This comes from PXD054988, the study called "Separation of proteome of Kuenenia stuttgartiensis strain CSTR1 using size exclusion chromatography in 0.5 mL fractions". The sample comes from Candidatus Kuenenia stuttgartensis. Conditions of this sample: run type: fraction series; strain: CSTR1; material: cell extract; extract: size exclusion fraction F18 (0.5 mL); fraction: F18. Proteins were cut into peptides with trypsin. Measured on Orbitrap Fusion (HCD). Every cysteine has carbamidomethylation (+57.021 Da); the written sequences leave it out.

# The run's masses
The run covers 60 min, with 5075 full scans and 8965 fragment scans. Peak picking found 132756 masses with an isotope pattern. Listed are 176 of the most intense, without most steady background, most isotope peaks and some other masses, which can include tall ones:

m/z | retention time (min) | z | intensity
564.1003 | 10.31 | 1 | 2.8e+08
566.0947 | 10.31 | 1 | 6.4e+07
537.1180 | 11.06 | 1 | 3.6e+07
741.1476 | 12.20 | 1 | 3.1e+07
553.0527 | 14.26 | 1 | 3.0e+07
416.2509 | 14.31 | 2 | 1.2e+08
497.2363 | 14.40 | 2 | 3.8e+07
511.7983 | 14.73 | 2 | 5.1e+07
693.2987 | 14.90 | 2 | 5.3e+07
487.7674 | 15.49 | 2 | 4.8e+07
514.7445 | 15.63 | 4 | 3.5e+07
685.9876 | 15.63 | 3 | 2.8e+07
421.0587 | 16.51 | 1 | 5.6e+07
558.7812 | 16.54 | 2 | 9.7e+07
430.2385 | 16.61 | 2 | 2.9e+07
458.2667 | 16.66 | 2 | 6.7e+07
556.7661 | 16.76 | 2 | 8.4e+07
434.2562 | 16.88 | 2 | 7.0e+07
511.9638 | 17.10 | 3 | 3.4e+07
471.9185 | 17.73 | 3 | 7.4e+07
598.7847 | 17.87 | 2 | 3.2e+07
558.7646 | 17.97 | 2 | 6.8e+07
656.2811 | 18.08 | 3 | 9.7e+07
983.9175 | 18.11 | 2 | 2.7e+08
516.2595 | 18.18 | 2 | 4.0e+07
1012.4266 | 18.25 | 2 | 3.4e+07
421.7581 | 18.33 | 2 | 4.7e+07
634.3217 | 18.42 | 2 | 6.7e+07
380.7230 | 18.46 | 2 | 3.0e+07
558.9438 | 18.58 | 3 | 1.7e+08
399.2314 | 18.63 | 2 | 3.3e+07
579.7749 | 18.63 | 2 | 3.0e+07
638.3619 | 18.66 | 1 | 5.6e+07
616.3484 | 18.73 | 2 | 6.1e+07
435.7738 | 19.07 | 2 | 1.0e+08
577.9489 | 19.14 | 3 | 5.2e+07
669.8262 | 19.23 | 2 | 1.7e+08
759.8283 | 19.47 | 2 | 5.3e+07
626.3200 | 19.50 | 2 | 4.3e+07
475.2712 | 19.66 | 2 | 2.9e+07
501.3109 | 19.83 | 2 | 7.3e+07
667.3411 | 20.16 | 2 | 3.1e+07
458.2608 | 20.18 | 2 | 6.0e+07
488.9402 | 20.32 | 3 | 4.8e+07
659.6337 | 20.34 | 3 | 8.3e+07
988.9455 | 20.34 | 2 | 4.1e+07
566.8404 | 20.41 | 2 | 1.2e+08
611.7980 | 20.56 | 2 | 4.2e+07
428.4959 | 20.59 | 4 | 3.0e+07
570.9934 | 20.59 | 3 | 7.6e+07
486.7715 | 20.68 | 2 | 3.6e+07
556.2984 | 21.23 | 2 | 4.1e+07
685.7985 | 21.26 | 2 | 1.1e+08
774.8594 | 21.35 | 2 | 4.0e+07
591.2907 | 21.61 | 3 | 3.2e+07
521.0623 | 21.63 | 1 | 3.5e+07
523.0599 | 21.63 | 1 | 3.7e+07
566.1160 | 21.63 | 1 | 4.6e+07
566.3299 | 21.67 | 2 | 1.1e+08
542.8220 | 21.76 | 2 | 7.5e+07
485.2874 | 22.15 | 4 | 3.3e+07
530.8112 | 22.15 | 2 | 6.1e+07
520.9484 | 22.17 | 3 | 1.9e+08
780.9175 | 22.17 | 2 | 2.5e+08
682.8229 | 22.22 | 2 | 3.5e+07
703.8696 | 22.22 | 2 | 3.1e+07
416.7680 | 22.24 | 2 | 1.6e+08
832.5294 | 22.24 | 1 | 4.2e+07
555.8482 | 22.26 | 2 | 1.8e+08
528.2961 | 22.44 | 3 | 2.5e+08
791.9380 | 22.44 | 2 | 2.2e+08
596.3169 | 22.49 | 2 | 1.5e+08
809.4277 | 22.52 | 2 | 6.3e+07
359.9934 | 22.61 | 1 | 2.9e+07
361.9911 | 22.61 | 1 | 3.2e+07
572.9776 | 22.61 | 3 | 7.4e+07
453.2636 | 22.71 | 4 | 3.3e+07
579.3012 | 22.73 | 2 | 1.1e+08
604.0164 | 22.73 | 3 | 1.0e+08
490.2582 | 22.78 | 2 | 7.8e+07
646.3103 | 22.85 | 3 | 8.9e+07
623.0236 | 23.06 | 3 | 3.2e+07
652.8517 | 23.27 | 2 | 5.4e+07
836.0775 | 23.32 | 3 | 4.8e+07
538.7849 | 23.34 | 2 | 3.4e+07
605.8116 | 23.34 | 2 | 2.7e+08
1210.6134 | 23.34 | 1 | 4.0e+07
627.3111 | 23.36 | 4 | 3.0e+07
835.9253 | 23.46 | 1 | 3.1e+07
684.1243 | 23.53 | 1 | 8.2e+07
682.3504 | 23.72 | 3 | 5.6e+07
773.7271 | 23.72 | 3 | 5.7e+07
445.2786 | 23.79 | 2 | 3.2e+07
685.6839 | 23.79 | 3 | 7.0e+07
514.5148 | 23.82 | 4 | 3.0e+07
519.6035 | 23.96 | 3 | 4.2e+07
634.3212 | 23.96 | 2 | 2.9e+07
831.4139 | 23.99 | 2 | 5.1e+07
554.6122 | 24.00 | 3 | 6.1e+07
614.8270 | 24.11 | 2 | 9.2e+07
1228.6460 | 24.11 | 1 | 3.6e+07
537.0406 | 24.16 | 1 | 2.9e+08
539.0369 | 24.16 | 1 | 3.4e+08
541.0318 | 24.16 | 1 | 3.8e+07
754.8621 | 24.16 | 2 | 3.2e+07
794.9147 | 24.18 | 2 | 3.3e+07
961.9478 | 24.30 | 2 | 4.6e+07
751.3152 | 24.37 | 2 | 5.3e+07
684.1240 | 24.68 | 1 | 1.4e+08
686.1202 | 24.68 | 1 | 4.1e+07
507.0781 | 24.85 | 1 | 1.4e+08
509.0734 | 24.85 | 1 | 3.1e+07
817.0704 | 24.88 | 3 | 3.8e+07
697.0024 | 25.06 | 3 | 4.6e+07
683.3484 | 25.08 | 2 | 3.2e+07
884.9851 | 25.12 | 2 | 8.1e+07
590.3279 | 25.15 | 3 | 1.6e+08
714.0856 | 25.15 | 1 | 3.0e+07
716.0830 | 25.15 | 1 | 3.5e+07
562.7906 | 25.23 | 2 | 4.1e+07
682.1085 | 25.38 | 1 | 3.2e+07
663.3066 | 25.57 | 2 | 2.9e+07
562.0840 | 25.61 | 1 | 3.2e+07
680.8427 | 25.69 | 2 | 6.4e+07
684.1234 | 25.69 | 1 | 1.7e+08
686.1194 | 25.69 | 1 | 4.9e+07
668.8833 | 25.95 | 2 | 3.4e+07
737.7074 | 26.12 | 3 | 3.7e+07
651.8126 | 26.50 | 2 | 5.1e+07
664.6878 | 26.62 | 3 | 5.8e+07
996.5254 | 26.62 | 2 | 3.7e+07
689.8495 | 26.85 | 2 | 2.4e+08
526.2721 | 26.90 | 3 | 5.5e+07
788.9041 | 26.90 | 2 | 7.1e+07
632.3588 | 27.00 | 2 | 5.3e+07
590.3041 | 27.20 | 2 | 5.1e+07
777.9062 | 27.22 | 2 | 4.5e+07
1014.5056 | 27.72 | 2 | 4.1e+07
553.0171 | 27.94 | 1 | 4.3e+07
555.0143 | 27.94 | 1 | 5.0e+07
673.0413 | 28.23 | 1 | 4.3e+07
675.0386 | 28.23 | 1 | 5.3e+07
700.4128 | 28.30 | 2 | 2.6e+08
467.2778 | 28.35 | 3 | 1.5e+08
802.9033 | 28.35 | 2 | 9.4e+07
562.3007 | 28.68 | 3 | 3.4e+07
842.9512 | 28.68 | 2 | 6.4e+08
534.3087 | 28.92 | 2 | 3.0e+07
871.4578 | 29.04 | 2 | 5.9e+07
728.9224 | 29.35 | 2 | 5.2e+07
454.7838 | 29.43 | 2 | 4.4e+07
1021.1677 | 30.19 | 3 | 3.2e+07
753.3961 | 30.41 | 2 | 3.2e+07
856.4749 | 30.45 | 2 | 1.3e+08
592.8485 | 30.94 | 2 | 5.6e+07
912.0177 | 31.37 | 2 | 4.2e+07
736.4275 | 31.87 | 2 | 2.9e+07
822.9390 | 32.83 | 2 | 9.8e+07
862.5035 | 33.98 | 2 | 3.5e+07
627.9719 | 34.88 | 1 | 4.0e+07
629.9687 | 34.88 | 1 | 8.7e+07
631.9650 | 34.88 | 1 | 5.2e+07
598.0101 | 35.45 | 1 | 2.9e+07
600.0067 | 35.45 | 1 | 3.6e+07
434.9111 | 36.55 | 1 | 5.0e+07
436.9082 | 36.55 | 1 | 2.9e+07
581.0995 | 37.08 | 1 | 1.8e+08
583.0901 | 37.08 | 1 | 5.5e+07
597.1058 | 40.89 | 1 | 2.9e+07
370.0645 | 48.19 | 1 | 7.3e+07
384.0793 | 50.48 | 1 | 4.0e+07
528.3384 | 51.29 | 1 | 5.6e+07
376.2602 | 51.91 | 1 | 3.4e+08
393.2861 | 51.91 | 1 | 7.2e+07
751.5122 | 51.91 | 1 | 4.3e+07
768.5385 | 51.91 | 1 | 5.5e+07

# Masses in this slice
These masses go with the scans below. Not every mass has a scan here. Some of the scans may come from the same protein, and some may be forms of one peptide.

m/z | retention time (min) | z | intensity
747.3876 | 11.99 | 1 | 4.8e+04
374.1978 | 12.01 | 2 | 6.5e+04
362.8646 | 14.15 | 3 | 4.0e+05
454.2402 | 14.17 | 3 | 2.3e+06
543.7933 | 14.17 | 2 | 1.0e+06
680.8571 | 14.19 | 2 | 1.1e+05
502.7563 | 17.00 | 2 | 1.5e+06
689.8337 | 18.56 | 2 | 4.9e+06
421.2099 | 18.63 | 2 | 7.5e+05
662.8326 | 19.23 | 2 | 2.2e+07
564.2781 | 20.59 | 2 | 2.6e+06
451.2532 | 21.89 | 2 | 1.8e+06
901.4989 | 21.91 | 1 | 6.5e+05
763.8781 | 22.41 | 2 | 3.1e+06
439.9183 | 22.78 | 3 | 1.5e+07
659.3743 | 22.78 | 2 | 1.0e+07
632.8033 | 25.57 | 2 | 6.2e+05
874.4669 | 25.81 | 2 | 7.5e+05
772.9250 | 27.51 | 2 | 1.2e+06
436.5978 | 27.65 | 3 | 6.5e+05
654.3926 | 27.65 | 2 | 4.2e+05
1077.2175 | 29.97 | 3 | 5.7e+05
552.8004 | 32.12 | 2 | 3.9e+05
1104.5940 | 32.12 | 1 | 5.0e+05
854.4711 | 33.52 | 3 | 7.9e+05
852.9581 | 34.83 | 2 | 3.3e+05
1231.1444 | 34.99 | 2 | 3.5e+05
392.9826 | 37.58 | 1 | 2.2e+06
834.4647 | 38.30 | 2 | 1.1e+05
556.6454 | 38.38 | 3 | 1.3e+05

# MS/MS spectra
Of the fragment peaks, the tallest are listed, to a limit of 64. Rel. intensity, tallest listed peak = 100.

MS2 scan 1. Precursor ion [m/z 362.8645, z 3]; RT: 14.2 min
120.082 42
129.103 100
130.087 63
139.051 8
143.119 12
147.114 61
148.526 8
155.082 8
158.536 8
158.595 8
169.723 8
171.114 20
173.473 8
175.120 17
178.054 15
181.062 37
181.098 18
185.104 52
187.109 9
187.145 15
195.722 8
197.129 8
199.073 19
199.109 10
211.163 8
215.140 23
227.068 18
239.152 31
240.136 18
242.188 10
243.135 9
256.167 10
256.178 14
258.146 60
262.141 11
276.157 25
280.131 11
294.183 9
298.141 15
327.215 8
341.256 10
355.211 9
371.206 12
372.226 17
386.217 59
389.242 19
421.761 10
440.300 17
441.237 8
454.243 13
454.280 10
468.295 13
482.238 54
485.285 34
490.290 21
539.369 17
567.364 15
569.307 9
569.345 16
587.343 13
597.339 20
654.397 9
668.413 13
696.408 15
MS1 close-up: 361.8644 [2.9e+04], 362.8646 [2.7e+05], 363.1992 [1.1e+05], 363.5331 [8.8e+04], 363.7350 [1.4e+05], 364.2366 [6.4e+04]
Interpreted peaks: 147.114 y1 +K, 276.157 y2 +E, 389.242 y3 +L, 490.290 y4 +T, 587.343 y5 +P, 372.226 y6^2 +R, 421.761 y7^2 +V, 129.103 y1-H2O, 130.087 y1-NH3, 258.146 y2-H2O, 227.068 b2-H2O, 482.238 b4-H2O, 355.211 int RPT, 371.206 int DVR, 441.237 int PTLE, 454.280 int VRPT, 468.295 int RPTL
Top hit: EDVRPTLEK
Match confidence: 0.99
Other possibilities: nothing close
Protein: Acetolactate synthase (ilvB, Q1PZC9, Kuenenia stuttgartiensis)

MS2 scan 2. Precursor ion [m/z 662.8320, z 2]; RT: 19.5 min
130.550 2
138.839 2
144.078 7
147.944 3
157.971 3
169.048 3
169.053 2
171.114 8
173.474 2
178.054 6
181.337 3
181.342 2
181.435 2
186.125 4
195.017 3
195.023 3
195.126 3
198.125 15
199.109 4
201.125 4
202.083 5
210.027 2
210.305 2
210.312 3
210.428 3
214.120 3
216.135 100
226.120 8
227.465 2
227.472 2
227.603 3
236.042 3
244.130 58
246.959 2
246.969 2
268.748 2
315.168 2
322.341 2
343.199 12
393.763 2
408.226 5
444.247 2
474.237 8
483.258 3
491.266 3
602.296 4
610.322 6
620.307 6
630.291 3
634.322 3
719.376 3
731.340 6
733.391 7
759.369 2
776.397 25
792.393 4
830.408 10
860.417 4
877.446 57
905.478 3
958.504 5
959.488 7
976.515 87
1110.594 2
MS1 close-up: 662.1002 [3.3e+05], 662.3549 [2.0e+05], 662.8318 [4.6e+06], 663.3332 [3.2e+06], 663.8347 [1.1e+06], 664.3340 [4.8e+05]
Interpreted peaks: none made
Top hit: no confident match

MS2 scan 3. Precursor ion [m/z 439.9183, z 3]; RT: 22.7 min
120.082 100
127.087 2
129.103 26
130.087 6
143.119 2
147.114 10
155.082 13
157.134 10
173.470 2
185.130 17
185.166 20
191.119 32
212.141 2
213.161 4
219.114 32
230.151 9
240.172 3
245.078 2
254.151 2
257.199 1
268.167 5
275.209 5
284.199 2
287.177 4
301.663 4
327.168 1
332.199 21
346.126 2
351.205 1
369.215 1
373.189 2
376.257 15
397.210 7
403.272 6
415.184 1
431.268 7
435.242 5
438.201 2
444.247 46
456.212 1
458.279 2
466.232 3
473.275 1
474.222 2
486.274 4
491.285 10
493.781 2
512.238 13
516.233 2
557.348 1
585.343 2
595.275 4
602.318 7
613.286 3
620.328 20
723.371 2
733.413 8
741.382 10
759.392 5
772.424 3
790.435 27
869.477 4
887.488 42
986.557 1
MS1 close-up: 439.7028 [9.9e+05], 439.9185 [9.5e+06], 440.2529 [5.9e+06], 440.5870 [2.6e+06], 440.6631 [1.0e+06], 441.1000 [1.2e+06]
Interpreted peaks: 147.114 y1 +K, 275.209 y2 +K, 376.257 y3 +T, 491.285 y4 +D, 620.328 y5 +E, 733.413 y6 +I, 790.435 y7 +G, 887.488 y8 +P, 444.247 y8^2, 986.557 y9 +V, 493.781 y9^2, 219.114 b2 +FA, 332.199 b3 +L, 431.268 b4 +V, 585.343 b6 +PG, 129.103 y1-H2O, 130.087 y1-NH3, 257.199 y2-H2O, 473.275 y4-H2O, 602.318 y5-H2O, 301.663 y5-H2O^2, 772.424 y7-H2O, 869.477 y8-H2O, 435.242 y8-H2O^2, 191.119 a2, 403.272 a4, 557.348 a6, 127.087 int PG-CO, 155.082 int PG, 157.134 int AL-CO, 185.130 int AL, 185.166 int LV-CO, 212.141 int TK-H2O, 213.161 int LV, 230.151 int TK, 245.078 int ED, 254.151 int VPG, 268.167 int PGI, 284.199 int ALV, 346.126 int EDT, 397.210 int PGIE, 415.184 int GIED, 474.222 int EDTK, 512.238 int PGIED, 613.286 int PGIEDT, 120.082 imm. F
Top hit: FALVPGIEDTKK
Match confidence: 0.99
Other possibilities: nothing close
Protein: LL-diaminopimelate aminotransferase (dapC, Q1Q3U7, Kuenenia stuttgartiensis)

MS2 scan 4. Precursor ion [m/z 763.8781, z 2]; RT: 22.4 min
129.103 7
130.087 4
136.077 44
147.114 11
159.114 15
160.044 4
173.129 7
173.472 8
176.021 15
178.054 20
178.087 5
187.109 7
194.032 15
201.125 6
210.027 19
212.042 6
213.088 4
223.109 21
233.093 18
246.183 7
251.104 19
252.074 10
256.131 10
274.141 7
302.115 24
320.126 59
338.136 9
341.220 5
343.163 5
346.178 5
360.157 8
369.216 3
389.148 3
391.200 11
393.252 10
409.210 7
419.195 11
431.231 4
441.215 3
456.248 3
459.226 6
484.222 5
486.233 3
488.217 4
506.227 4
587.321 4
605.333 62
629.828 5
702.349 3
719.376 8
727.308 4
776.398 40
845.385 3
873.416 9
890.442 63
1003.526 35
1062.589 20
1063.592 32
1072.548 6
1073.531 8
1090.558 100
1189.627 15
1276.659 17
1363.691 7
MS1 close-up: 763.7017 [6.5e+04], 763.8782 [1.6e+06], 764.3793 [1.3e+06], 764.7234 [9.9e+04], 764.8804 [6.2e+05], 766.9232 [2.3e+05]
Interpreted peaks: 147.114 y1 +K, 246.183 y2 +V, 393.252 y3 +F, 605.333 y5 +PD, 719.376 y6 +N, 776.398 y7 +G, 890.442 y8 +N, 1003.526 y9 +L, 1090.558 y10 +S, 1189.627 y11 +V, 1276.659 y12 +S, 1363.691 y13 +S, 251.104 b2 +YS, 338.136 b3 +S, 129.103 y1-H2O, 130.087 y1-NH3, 587.321 y5-H2O, 702.349 y6-NH3, 873.416 y8-NH3, 1072.548 y10-H2O, 1073.531 y10-NH3, 629.828 y12-H2O^2, 233.093 b2-H2O, 320.126 b3-H2O, 419.195 b4-H2O, 506.227 b5-H2O, 223.109 a2, 159.114 int SV-CO, 173.129 int SL-CO, 187.109 int SV, 201.125 int SL, 213.088 int PD, 256.131 int SSV-H2O, 274.141 int SSV, 360.157 int PDF, 459.226 int PDFV, 136.077 imm. Y
Top hit: YSSVSLNGNPDFVK
Match confidence: 0.99
Other possibilities: nothing close
Protein: Acetolactate synthase (ilvB, Q1PZC9, Kuenenia stuttgartiensis)

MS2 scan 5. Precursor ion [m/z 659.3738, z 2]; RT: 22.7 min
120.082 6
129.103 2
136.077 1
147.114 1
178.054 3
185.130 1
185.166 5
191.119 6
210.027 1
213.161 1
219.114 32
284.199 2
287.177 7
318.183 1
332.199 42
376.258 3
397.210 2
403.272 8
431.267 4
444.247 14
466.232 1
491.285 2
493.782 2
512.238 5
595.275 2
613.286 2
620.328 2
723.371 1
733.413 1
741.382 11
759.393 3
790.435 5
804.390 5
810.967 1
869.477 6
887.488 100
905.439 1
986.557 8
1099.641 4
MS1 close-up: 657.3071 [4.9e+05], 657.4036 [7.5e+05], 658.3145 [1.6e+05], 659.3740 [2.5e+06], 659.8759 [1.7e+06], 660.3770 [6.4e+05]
The same neutral mass as scan 3, at another charge and at about the same time. The peaks in common include that scan's y4, y5, y6, y7, y8, y8^2, y9 and y9^2.
Interpreted peaks: 147.114 y1 +K, 376.258 y3 +TK, 491.285 y4 +D, 620.328 y5 +E, 733.413 y6 +I, 790.435 y7 +G, 887.488 y8 +P, 444.247 y8^2, 986.557 y9 +V, 493.782 y9^2, 1099.641 y10 +L, 219.114 b2 +FA, 332.199 b3 +L, 431.267 b4 +V, 129.103 y1-H2O, 869.477 y8-H2O, 191.119 a2, 403.272 a4, 185.130 int AL, 185.166 int LV-CO, 213.161 int LV, 284.199 int ALV, 397.210 int PGIE, 512.238 int PGIED, 613.286 int PGIEDT, 120.082 imm. F
Top hit: FALVPGIEDTKK
Match confidence: 0.99
Other possibilities: nothing close
Protein: LL-diaminopimelate aminotransferase (dapC, Q1Q3U7, Kuenenia stuttgartiensis)

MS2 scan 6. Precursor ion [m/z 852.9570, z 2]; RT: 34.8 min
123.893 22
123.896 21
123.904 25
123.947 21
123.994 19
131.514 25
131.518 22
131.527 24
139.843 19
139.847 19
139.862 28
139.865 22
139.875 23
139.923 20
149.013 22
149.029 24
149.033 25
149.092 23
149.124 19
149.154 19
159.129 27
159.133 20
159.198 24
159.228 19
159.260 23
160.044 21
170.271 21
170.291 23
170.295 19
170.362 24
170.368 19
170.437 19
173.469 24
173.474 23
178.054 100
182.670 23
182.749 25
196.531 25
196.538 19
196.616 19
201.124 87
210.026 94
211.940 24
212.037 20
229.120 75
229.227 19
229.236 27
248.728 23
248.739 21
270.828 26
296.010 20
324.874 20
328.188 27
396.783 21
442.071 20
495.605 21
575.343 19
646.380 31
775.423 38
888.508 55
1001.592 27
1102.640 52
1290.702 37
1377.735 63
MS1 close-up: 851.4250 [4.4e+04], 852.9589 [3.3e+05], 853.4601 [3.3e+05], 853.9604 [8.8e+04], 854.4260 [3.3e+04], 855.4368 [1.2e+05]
Interpreted peaks: 575.343 y5, 646.380 y6 +A, 775.423 y7 +E, 888.508 y8 +L, 1001.592 y9 +L, 1102.640 y10 +T, 1290.702 y12 +GM, 1377.735 y13 +S, 229.120 b2 +DI, 328.188 b3 +V, 201.124 a2
Top hit: DIVSGMTLLEASELVK
Match confidence: 0.99
Other possibilities: nothing close
Protein: Large ribosomal subunit protein bL12 (rplL, Q1Q129, Kuenenia stuttgartiensis)

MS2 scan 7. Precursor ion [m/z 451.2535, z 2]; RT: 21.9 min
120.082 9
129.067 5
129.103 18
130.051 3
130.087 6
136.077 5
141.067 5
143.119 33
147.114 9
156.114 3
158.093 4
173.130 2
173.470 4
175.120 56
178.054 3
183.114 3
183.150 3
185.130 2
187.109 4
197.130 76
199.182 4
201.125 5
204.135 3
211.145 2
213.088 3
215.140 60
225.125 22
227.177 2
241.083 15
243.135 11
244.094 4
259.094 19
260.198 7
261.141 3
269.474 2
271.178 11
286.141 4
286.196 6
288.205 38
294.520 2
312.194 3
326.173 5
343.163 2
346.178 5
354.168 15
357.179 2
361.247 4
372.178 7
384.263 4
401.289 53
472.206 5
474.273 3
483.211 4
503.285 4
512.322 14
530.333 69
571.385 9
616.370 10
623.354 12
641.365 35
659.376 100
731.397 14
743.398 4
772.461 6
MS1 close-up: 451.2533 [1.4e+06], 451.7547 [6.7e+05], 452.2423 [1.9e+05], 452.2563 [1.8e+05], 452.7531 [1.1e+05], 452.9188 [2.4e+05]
Interpreted peaks: 175.120 y1 +R, 288.205 y2 +I, 401.289 y3 +L, 530.333 y4 +E, 659.376 y5 +E, 772.461 y6 +L, 243.135 b2 +EL, 372.178 b3 +E, 158.093 y1-NH3, 271.178 y2-NH3, 384.263 y3-NH3, 512.322 y4-H2O, 641.365 y5-H2O, 225.125 b2-H2O, 354.168 b3-H2O, 483.211 b4-H2O, 215.140 a2, 199.182 int LI-CO, 227.177 int LI, 241.083 int EE-H2O, 259.094 int EE
Top hit: ELEELIR
Match confidence: 0.99
Other possibilities: nothing close
Protein: Protein-arginine kinase (mcsB, Q1Q1E9, Kuenenia stuttgartiensis)

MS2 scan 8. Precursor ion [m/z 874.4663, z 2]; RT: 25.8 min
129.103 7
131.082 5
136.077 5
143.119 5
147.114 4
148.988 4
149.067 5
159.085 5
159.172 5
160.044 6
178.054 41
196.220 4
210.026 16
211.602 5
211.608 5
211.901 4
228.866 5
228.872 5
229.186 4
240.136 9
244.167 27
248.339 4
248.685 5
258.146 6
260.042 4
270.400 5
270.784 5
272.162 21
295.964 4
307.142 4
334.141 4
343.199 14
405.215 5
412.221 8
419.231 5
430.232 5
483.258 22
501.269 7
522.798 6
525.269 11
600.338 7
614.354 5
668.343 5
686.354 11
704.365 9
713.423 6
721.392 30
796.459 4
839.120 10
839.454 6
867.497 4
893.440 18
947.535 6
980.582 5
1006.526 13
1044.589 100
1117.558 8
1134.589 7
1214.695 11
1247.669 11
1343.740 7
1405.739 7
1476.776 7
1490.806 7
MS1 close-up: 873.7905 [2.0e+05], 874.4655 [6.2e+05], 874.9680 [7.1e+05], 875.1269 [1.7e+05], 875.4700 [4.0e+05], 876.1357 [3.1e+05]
Interpreted peaks: none made
Top hit: no peptide assigned

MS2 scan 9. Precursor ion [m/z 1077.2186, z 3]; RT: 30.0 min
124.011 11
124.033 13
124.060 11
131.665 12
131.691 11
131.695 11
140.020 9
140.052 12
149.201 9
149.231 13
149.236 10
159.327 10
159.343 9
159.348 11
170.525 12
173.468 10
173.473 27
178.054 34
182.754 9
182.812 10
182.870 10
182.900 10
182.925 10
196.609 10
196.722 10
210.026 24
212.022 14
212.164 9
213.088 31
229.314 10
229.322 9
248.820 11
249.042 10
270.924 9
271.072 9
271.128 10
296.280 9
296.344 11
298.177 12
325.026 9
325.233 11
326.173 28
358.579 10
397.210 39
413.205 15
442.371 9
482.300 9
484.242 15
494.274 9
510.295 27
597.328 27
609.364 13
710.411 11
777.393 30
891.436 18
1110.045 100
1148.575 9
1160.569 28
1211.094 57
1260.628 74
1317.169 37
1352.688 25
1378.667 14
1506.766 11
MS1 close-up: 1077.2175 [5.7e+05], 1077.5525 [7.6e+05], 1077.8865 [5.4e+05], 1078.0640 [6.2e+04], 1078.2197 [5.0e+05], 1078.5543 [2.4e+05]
Interpreted peaks: 494.274 y4, 777.393 y7 +PGE, 891.436 y8 +N, 1148.575 y11 +SGI, 1378.667 y13 +TE, 1506.766 y14 +K, 1110.045 y21^2, 1160.569 y22^2 +T, 1211.094 y23^2 +T, 1260.628 y24^2 +V, 1317.169 y25^2 +I, 1352.688 y26^2 +A, 298.177 b3 +LSP, 413.205 b4 +D, 597.328 b6 +IA, 710.411 b7 +I, 213.088 int PD, 326.173 int PDI, 397.210 int PDIA, 510.295 int PDIAI, 609.364 int PDIAIV
Top hit: LSPDIAIVTTPGGWISDKTESGINPGEGYVR
Match confidence: 0.90
Other possibilities: nothing close
Protein: LL-diaminopimelate aminotransferase (dapC, Q1Q3U7, Kuenenia stuttgartiensis)

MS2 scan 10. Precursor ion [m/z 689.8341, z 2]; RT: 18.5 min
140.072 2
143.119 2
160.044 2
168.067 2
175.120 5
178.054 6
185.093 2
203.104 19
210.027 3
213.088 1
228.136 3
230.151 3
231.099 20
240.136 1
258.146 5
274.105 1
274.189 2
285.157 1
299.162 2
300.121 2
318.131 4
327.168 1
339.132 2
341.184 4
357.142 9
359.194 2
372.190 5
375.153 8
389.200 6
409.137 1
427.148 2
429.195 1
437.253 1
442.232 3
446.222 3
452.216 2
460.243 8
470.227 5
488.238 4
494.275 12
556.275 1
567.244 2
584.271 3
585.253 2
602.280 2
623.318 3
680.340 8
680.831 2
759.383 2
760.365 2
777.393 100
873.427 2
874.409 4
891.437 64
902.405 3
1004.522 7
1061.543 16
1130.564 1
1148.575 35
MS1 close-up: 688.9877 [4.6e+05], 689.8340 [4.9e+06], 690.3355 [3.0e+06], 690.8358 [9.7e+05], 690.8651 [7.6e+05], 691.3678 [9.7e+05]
Relative to scan 9, the neutral mass is about 1850.98 Da lighter. Recurring here: that scan's y4, y7, y8 and y11.
Interpreted peaks: 175.120 y1 +R, 274.189 y2 +V, 437.253 y3 +Y, 494.275 y4 +G, 623.318 y5 +E, 680.340 y6 +G, 777.393 y7 +P, 389.200 y7^2, 891.437 y8 +N, 446.222 y8^2, 1004.522 y9 +I, 1061.543 y10 +G, 1148.575 y11 +S, 231.099 b2 +TE, 318.131 b3 +S, 375.153 b4 +G, 488.238 b5 +I, 602.280 b6 +N, 759.383 y7-H2O, 760.365 y7-NH3, 873.427 y8-H2O, 874.409 y8-NH3, 1130.564 y11-H2O, 213.088 b2-H2O, 300.121 b3-H2O, 357.142 b4-H2O, 470.227 b5-H2O, 584.271 b6-H2O, 585.253 b6-NH3, 203.104 a2, 460.243 a5, 680.831 prec-H2O^2, 228.136 int IN, 240.136 int SGI-H2O, 258.146 int SGI, 274.105 int ESG, 285.157 int GIN, 372.190 int SGIN
Top hit: TESGINPGEGYVR
Match confidence: 0.99
Other possibilities: nothing close
Protein: LL-diaminopimelate aminotransferase (dapC, Q1Q3U7, Kuenenia stuttgartiensis)

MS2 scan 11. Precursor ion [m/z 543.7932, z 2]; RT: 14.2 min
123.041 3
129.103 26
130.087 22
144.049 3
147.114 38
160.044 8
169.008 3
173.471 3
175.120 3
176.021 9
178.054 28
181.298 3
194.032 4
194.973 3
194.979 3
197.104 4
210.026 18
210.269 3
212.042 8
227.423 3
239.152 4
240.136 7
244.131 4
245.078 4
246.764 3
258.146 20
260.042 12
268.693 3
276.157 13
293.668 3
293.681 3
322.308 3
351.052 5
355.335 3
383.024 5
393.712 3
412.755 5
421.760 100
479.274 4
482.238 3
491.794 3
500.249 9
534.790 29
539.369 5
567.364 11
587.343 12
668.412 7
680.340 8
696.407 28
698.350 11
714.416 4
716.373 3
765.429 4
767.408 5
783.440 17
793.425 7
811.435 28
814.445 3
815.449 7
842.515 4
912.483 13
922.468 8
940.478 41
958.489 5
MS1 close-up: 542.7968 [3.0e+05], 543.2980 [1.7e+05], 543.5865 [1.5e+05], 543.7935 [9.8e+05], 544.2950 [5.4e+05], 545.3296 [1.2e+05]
The same neutral mass as scan 1, in a different charge state and at about the same time. Recurring here: that scan's y1, y2, y5 and y7^2.
Interpreted peaks: 147.114 y1 +K, 276.157 y2 +E, 587.343 y5 +PTL, 842.515 y7 +VR, 421.760 y7^2, 479.274 y8^2 +D, 245.078 b2 +ED, 500.249 b4 +VR, 698.350 b6 +PT, 811.435 b7 +L, 940.478 b8 +E, 129.103 y1-H2O, 130.087 y1-NH3, 258.146 y2-H2O, 412.755 y7-H2O^2, 482.238 b4-H2O, 680.340 b6-H2O, 793.425 b7-H2O, 922.468 b8-H2O, 783.440 a7, 912.483 a8, 534.790 prec-H2O^2
Top hit: EDVRPTLEK
Match confidence: 0.99
Other possibilities: nothing close
Protein: Acetolactate synthase (ilvB, Q1PZC9, Kuenenia stuttgartiensis)

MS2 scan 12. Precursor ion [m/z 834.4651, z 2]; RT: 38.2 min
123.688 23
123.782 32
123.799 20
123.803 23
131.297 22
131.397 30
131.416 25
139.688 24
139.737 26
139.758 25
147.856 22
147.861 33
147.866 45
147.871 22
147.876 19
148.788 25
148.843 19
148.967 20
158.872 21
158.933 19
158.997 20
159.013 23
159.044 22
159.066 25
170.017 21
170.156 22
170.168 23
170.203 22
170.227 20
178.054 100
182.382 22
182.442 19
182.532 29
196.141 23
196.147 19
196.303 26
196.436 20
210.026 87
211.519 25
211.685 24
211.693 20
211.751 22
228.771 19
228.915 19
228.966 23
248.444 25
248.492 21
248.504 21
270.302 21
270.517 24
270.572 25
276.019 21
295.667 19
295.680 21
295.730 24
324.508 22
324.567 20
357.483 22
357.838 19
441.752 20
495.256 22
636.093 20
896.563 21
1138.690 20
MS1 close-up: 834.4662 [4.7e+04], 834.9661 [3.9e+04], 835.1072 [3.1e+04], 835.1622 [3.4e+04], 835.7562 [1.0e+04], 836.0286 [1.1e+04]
Interpreted peaks: 896.563 y8, 1138.690 y10 +IE
Top hit: SEAEIIEIIEGVIPR
Match confidence: 0.60
Other possibilities: nothing close
Protein: Protein-arginine kinase (mcsB, Q1Q1E9, Kuenenia stuttgartiensis), if the peptide is right

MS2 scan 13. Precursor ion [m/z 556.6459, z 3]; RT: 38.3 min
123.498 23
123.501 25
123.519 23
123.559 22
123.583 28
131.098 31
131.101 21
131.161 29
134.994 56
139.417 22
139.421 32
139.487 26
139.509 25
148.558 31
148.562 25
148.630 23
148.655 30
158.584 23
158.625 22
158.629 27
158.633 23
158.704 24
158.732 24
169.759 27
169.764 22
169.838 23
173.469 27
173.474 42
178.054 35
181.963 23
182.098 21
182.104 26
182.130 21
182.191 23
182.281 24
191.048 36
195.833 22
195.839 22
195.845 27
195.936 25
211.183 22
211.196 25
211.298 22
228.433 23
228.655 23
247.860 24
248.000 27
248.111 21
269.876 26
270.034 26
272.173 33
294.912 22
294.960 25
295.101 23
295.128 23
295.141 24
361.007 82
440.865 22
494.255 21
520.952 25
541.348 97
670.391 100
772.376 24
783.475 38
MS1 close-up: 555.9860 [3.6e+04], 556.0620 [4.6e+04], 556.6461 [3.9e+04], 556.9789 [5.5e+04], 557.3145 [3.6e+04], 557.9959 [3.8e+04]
Interpreted peaks: 272.173 y2 +PR, 541.348 y5 +GVI, 670.391 y6 +E, 783.475 y7 +I, 772.376 b7
Top hit: SEAEIIEIIEGVIPR
Match confidence: 0.90
Other possibilities: nothing close
Protein: Protein-arginine kinase (mcsB, Q1Q1E9, Kuenenia stuttgartiensis)

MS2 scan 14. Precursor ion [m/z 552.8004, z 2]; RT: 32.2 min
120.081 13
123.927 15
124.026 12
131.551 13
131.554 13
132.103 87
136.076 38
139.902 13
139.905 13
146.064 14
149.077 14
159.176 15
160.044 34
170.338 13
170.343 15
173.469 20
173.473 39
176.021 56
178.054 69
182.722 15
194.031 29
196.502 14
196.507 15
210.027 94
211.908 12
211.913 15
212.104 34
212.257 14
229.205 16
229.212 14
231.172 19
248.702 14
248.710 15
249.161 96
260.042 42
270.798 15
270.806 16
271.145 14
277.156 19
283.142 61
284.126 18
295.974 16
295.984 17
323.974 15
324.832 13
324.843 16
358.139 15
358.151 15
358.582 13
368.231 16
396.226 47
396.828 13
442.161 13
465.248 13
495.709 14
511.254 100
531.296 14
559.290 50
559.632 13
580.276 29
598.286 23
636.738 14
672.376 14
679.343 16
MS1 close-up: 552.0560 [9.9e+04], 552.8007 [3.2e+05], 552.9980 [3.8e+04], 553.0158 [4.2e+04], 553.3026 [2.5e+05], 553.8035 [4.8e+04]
Interpreted peaks: 132.103 y1 +L, 231.172 y2 +V, 277.156 b2 +IY, 559.290 b5 +PNA, 672.376 b6 +L, 249.161 a2, 531.296 a5, 136.076 imm. Y
Top hit: IYPNALDSVL
Match confidence: 0.99
Other possibilities: nothing close
Protein: Beta-ketoacyl synthase N-terminal domain-containing protein (KsCSTR_17570, Q1Q276, Kuenenia stuttgartiensis)

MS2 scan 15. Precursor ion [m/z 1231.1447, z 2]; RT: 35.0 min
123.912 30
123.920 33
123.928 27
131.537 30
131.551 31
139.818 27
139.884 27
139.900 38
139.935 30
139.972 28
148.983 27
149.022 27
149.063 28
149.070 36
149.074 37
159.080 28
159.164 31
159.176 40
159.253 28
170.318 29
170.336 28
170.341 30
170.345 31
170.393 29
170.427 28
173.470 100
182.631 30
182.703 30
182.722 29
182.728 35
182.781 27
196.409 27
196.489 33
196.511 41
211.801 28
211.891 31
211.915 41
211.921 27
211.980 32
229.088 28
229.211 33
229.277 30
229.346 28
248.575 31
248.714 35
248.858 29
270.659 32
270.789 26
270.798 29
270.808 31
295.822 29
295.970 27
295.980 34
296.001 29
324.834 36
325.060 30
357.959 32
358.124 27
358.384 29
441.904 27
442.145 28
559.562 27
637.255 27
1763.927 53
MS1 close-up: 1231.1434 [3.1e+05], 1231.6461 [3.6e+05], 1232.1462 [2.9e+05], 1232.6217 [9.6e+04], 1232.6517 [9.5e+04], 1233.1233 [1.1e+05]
Interpreted peaks: 1763.927 y16
Top hit: IIDADVAPALSYINLSELSSVDR
Match confidence: 0.55
Other possibilities: nothing close
Protein: Protein-arginine kinase (mcsB, Q1Q1E9, Kuenenia stuttgartiensis), if the peptide is right

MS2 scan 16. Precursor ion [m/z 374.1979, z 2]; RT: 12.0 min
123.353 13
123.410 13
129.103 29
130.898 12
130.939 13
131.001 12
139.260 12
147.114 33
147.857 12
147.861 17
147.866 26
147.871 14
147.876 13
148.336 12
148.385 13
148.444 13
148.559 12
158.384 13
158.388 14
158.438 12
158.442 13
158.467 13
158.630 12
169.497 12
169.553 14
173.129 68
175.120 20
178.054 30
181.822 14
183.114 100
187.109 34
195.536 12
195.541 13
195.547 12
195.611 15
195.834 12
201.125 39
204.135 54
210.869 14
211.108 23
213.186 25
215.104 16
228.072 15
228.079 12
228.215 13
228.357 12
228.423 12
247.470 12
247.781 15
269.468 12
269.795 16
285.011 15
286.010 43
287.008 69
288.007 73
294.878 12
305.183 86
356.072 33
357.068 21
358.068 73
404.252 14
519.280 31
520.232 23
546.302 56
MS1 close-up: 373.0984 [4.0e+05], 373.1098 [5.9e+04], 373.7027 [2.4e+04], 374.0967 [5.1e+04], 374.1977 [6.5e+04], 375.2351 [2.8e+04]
Interpreted peaks: 147.114 y1 +K, 204.135 y2 +G, 305.183 y3 +T, 404.252 y4 +V, 519.280 y5 +D, 129.103 y1-H2O, 187.109 y2-NH3, 211.108 b2-H2O, 201.125 a2
Top hit: EVDVTGK
Match confidence: 0.90
Other possibilities: nothing close
Protein: Large ribosomal subunit protein bL12 (rplL, Q1Q129, Kuenenia stuttgartiensis)

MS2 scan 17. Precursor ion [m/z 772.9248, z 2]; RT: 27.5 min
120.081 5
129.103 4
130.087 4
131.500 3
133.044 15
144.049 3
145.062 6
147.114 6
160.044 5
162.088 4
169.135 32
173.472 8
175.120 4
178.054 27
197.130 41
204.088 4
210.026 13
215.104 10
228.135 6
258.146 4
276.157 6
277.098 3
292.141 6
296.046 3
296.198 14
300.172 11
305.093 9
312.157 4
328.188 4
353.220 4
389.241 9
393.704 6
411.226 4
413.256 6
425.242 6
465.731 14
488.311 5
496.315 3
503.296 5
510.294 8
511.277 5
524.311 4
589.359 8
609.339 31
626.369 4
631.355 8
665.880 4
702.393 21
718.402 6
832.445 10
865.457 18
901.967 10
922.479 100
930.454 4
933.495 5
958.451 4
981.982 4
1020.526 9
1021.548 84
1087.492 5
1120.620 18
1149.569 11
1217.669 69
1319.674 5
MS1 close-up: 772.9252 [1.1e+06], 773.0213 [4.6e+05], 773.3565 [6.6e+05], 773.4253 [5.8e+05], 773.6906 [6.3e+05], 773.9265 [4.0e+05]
Interpreted peaks: 175.120 y1 +R, 503.296 y4 +NTL, 631.355 y5 +Q, 702.393 y6 +A, 865.457 y7 +Y, 922.479 y8 +G, 1021.548 y9 +V, 511.277 y9^2, 1120.620 y10 +V, 1217.669 y11 +P, 609.339 y11^2, 665.880 y12^2 +I, 215.104 b2 +VD, 328.188 b3 +I, 425.242 b4 +P, 524.311 b5 +V, 496.315 a5, 169.135 int PV-CO, 197.130 int PV, 296.198 int PVV, 353.220 int PVVG
Top hit: VDIPVVGYAQNTLR
Match confidence: 0.99
Other possibilities: nothing close
Protein: Acetolactate synthase (ilvB, Q1PZC9, Kuenenia stuttgartiensis)

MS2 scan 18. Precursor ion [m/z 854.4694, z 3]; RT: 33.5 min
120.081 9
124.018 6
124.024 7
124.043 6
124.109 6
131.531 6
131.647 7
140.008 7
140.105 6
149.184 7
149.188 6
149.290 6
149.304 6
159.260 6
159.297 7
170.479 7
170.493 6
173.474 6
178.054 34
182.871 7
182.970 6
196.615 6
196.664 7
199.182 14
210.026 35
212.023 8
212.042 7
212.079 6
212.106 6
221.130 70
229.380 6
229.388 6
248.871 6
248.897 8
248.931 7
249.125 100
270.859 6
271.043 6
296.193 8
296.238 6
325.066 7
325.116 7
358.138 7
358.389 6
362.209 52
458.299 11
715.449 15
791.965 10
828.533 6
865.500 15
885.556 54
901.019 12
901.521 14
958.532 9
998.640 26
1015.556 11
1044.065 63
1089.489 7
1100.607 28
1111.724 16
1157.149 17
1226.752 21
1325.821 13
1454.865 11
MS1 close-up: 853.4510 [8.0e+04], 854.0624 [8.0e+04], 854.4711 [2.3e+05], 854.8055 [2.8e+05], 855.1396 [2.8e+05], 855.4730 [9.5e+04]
Interpreted peaks: 458.299 y4, 715.449 y6 +TR, 828.533 y7 +I, 885.556 y8 +G, 998.640 y9 +I, 1111.724 y10 +I, 1226.752 y11 +D, 1325.821 y12 +V, 1454.865 y13 +E, 791.965 y14^2 +Q, 865.500 y15^2 +F, 901.019 y16^2 +A, 958.532 y17^2 +D, 1015.556 y18^2 +N, 1044.065 y19^2 +G, 1100.607 y20^2 +I, 1157.149 y21^2 +L, 249.125 b2 +TF, 362.209 b3 +L, 221.130 a2, 358.138 int GNDA, 120.081 imm. F, 901.521 y16^2 isotope
Top hit: TFLIGNDAFQEVDIIGITRPITK
Match confidence: 0.99
Other possibilities: nothing close
Protein: Acetolactate synthase (ilvB, Q1PZC9, Kuenenia stuttgartiensis)

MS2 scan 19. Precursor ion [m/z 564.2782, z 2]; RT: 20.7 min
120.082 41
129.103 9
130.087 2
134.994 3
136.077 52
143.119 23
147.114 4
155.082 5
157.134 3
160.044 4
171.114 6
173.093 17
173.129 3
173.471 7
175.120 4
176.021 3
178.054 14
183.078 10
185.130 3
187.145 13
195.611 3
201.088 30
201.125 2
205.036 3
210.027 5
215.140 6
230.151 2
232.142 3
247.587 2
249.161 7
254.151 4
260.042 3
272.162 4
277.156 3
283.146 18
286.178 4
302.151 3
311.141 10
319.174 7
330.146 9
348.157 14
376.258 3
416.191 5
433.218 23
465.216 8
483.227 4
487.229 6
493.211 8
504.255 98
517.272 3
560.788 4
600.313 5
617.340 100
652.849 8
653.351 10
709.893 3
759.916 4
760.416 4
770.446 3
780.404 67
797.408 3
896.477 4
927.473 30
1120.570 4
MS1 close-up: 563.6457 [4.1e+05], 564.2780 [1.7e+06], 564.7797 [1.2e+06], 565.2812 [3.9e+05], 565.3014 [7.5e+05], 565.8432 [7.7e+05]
Interpreted peaks: 175.120 y1 +R, 232.142 y2 +G, 319.174 y3 +S, 433.218 y4 +N, 504.255 y5 +A, 617.340 y6 +L, 780.404 y7 +Y, 927.473 y8 +F, 201.088 b2 +EA, 348.157 b3 +F, 302.151 y3-NH3, 416.191 y4-NH3, 487.229 y5-NH3, 600.313 y6-NH3, 183.078 b2-H2O, 330.146 b3-H2O, 493.211 b4-H2O, 173.093 a2, 157.134 int LA-CO, 185.130 int LA, 249.161 int YL-CO, 277.156 int YL, 283.146 int FY-CO, 311.141 int FY, 120.082 imm. F, 136.077 imm. Y
Top hit: EAFYLANSGR
Match confidence: 0.99
Other possibilities: nothing close
Protein: Acetolactate synthase (ilvB, Q1PZC9, Kuenenia stuttgartiensis)
Probably mixed in: GITIAISHVEYETKK/3 at m/z 563.65, with 147.114 y1, 171.114 b2, 272.162 b3, 376.258 y3, 797.408 y6, 896.477 y7, 1120.570 y9

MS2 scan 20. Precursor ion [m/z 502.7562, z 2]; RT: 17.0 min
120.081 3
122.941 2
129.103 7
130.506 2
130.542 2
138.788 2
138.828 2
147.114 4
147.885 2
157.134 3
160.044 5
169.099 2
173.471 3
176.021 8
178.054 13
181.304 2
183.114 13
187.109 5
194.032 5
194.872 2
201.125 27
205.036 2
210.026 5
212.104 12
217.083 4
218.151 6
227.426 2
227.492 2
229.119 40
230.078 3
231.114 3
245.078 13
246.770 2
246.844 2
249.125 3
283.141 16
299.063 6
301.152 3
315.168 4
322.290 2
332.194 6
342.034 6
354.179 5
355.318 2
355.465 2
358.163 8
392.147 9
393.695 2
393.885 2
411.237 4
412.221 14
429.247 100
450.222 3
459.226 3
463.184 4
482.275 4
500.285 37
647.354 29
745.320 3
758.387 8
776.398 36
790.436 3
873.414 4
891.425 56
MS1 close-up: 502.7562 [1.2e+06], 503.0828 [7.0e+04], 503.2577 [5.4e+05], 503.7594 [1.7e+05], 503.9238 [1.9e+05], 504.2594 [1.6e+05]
Interpreted peaks: 147.114 y1 +K, 218.151 y2 +A, 332.194 y3 +N, 429.247 y4 +P, 500.285 y5 +A, 647.354 y6 +F, 776.398 y7 +E, 891.425 y8 +D, 229.119 b2 +ID, 358.163 b3 +E, 129.103 y1-H2O, 315.168 y3-NH3, 411.237 y4-H2O, 412.221 y4-NH3, 758.387 y7-H2O, 873.414 y8-H2O, 201.125 a2, 169.099 int AP, 212.104 int PN, 217.083 int DE-CO, 245.078 int DE, 283.141 int APN, 354.179 int APNA, 392.147 int DEF, 463.184 int DEFA, 120.081 imm. F
Top hit: IDEFAPNAK
Match confidence: 0.99
Other possibilities: nothing close
Protein: Acetolactate synthase (ilvB, Q1PZC9, Kuenenia stuttgartiensis)

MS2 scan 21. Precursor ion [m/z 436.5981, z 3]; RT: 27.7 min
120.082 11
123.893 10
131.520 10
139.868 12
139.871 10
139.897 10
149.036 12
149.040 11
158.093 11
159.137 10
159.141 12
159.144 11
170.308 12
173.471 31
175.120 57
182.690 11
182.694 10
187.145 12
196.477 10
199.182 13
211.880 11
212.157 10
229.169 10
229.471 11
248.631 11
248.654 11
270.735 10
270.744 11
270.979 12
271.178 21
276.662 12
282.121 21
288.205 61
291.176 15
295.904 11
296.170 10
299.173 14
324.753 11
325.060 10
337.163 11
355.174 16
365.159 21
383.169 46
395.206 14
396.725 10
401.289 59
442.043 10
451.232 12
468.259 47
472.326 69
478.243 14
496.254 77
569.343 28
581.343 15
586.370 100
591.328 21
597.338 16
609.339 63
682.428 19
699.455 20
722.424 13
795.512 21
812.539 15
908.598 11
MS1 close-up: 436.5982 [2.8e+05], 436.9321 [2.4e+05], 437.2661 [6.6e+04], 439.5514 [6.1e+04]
Interpreted peaks: 175.120 y1 +R, 288.205 y2 +I, 401.289 y3 +L, 472.326 y4 +A, 586.370 y5 +N, 699.455 y6 +I, 812.539 y7 +L, 383.169 b4, 496.254 b5 +I, 248.631 b5^2, 609.339 b6 +L, 722.424 b7 +I, 158.093 y1-NH3, 271.178 y2-NH3, 569.343 y5-NH3, 682.428 y6-NH3, 795.512 y7-NH3, 908.598 y8-NH3, 365.159 b4-H2O, 478.243 b5-H2O, 591.328 b6-H2O, 296.170 b6-H2O^2, 355.174 a4, 468.259 a5, 581.343 a6, 282.121 int GSH, 299.173 int INA, 395.206 int GSHI
Top hit: TGSHILINALIR
Match confidence: 0.99
Other possibilities: nothing close
Protein: Acetolactate synthase (ilvB, Q1PZC9, Kuenenia stuttgartiensis)

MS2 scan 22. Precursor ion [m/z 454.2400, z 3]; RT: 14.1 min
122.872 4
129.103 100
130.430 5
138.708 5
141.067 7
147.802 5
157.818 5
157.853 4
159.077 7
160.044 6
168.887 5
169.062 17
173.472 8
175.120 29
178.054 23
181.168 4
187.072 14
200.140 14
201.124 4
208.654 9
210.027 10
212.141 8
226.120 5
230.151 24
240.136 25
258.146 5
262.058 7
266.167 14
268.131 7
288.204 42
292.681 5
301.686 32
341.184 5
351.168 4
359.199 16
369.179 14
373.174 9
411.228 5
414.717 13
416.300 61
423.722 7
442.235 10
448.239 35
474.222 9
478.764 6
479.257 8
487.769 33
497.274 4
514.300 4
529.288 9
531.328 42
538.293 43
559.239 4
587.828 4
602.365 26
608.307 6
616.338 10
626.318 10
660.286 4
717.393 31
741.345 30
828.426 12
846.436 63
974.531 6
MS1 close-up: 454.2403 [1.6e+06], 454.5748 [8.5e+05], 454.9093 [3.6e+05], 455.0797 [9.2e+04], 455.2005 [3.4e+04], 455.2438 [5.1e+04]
Interpreted peaks: 175.120 y1 +R, 288.204 y2 +I, 416.300 y3 +K, 208.654 y3^2, 531.328 y4 +D, 266.167 y4^2, 602.365 y5 +A, 301.686 y5^2, 717.393 y6 +D, 359.199 y6^2, 846.436 y7 +E, 423.722 y7^2, 974.531 y8 +K, 487.769 y8^2, 538.293 y9^2 +T, 587.828 y10^2 +V, 616.338 y11^2 +G, 411.228 y11^3, 187.072 b2 +EG, 258.146 b5^2 +VTK, 200.140 y3-NH3^2, 514.300 y4-NH3, 292.681 y5-H2O^2, 828.426 y7-H2O, 414.717 y7-H2O^2, 478.764 y8-H2O^2, 479.257 y8-NH3^2, 529.288 y9-H2O^2, 169.062 b2-H2O, 268.131 b3-H2O, 369.179 b4-H2O, 497.274 b5-H2O, 626.318 b6-H2O, 741.345 b7-H2O, 159.077 a2, 448.239 prec-H2O^3, 201.124 int VT, 212.141 int TK-H2O, 230.151 int TK, 373.174 int KED, 474.222 int TKED
Top hit: EGVTKEDADKIR
Match confidence: 0.99
Other possibilities: nothing close
Protein: Large ribosomal subunit protein bL12 (rplL, Q1Q129, Kuenenia stuttgartiensis)

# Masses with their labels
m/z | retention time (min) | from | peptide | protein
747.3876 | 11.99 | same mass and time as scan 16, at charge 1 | EVDVTGK | rplL
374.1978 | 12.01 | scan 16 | EVDVTGK | rplL
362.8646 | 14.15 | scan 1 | EDVRPTLEK | ilvB
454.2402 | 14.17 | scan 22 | EGVTKEDADKIR | rplL
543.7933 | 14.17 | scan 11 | EDVRPTLEK | ilvB
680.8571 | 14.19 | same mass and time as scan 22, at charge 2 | EGVTKEDADKIR | rplL
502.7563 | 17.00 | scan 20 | IDEFAPNAK | ilvB
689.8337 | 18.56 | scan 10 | TESGINPGEGYVR | dapC
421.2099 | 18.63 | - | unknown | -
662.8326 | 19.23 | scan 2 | unknown | -
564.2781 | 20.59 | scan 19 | EAFYLANSGR | ilvB
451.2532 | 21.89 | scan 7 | ELEELIR | mcsB
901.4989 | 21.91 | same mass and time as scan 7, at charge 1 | ELEELIR | mcsB
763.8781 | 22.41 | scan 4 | YSSVSLNGNPDFVK | ilvB
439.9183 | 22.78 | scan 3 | FALVPGIEDTKK | dapC
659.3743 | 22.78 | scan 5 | FALVPGIEDTKK | dapC
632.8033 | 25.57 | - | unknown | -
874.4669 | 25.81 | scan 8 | unknown | -
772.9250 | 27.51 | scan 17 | VDIPVVGYAQNTLR | ilvB
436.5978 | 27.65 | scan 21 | TGSHILINALIR | ilvB
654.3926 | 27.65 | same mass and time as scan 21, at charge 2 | TGSHILINALIR | ilvB
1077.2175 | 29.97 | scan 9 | LSPDIAIVTTPGGWISDKTESGINPGEGYVR | dapC
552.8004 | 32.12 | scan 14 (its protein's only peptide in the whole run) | IYPNALDSVL | Beta-ketoacyl synthase N-terminal domain-containing protein (Q1Q276) (rests on one peptide)
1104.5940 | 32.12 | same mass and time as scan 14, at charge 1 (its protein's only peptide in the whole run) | IYPNALDSVL | Beta-ketoacyl synthase N-terminal domain-containing protein (Q1Q276) (rests on one peptide)
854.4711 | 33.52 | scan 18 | TFLIGNDAFQEVDIIGITRPITK | ilvB
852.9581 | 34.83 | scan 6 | DIVSGMTLLEASELVK | rplL
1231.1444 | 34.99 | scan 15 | IIDADVAPALSYINLSELSSVDR (uncertain) | mcsB, if the peptide is right
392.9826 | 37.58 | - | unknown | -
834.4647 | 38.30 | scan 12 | SEAEIIEIIEGVIPR (uncertain) | mcsB, if the peptide is right
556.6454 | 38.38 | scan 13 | SEAEIIEIIEGVIPR | mcsB

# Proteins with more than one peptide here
- Scans 1, 4, 11, 17, 18, 19, 20 and 21: 7 peptides of Acetolactate synthase (ilvB, Q1PZC9, Kuenenia stuttgartiensis). These scans cover residues 12-23, 111-133, 150-159, 295-303, 320-333, 490-503 and 519-527 of its 565 residues.
- Scans 3, 5, 9 and 10: 3 peptides of LL-diaminopimelate aminotransferase (dapC, Q1Q3U7, Kuenenia stuttgartiensis). These scans cover residues 340-382 of its 395 residues.
- Scans 6, 16 and 22: 3 peptides of Large ribosomal subunit protein bL12 (rplL, Q1Q129, Kuenenia stuttgartiensis). These scans cover residues 9-15, 21-36 and 114-125 of its 138 residues.
- Scans 7 and 13: 2 peptides of Protein-arginine kinase (mcsB, Q1Q1E9, Kuenenia stuttgartiensis). These scans cover residues 51-57 and 230-244 of its 355 residues. Scans 12 and 15 may belong here too.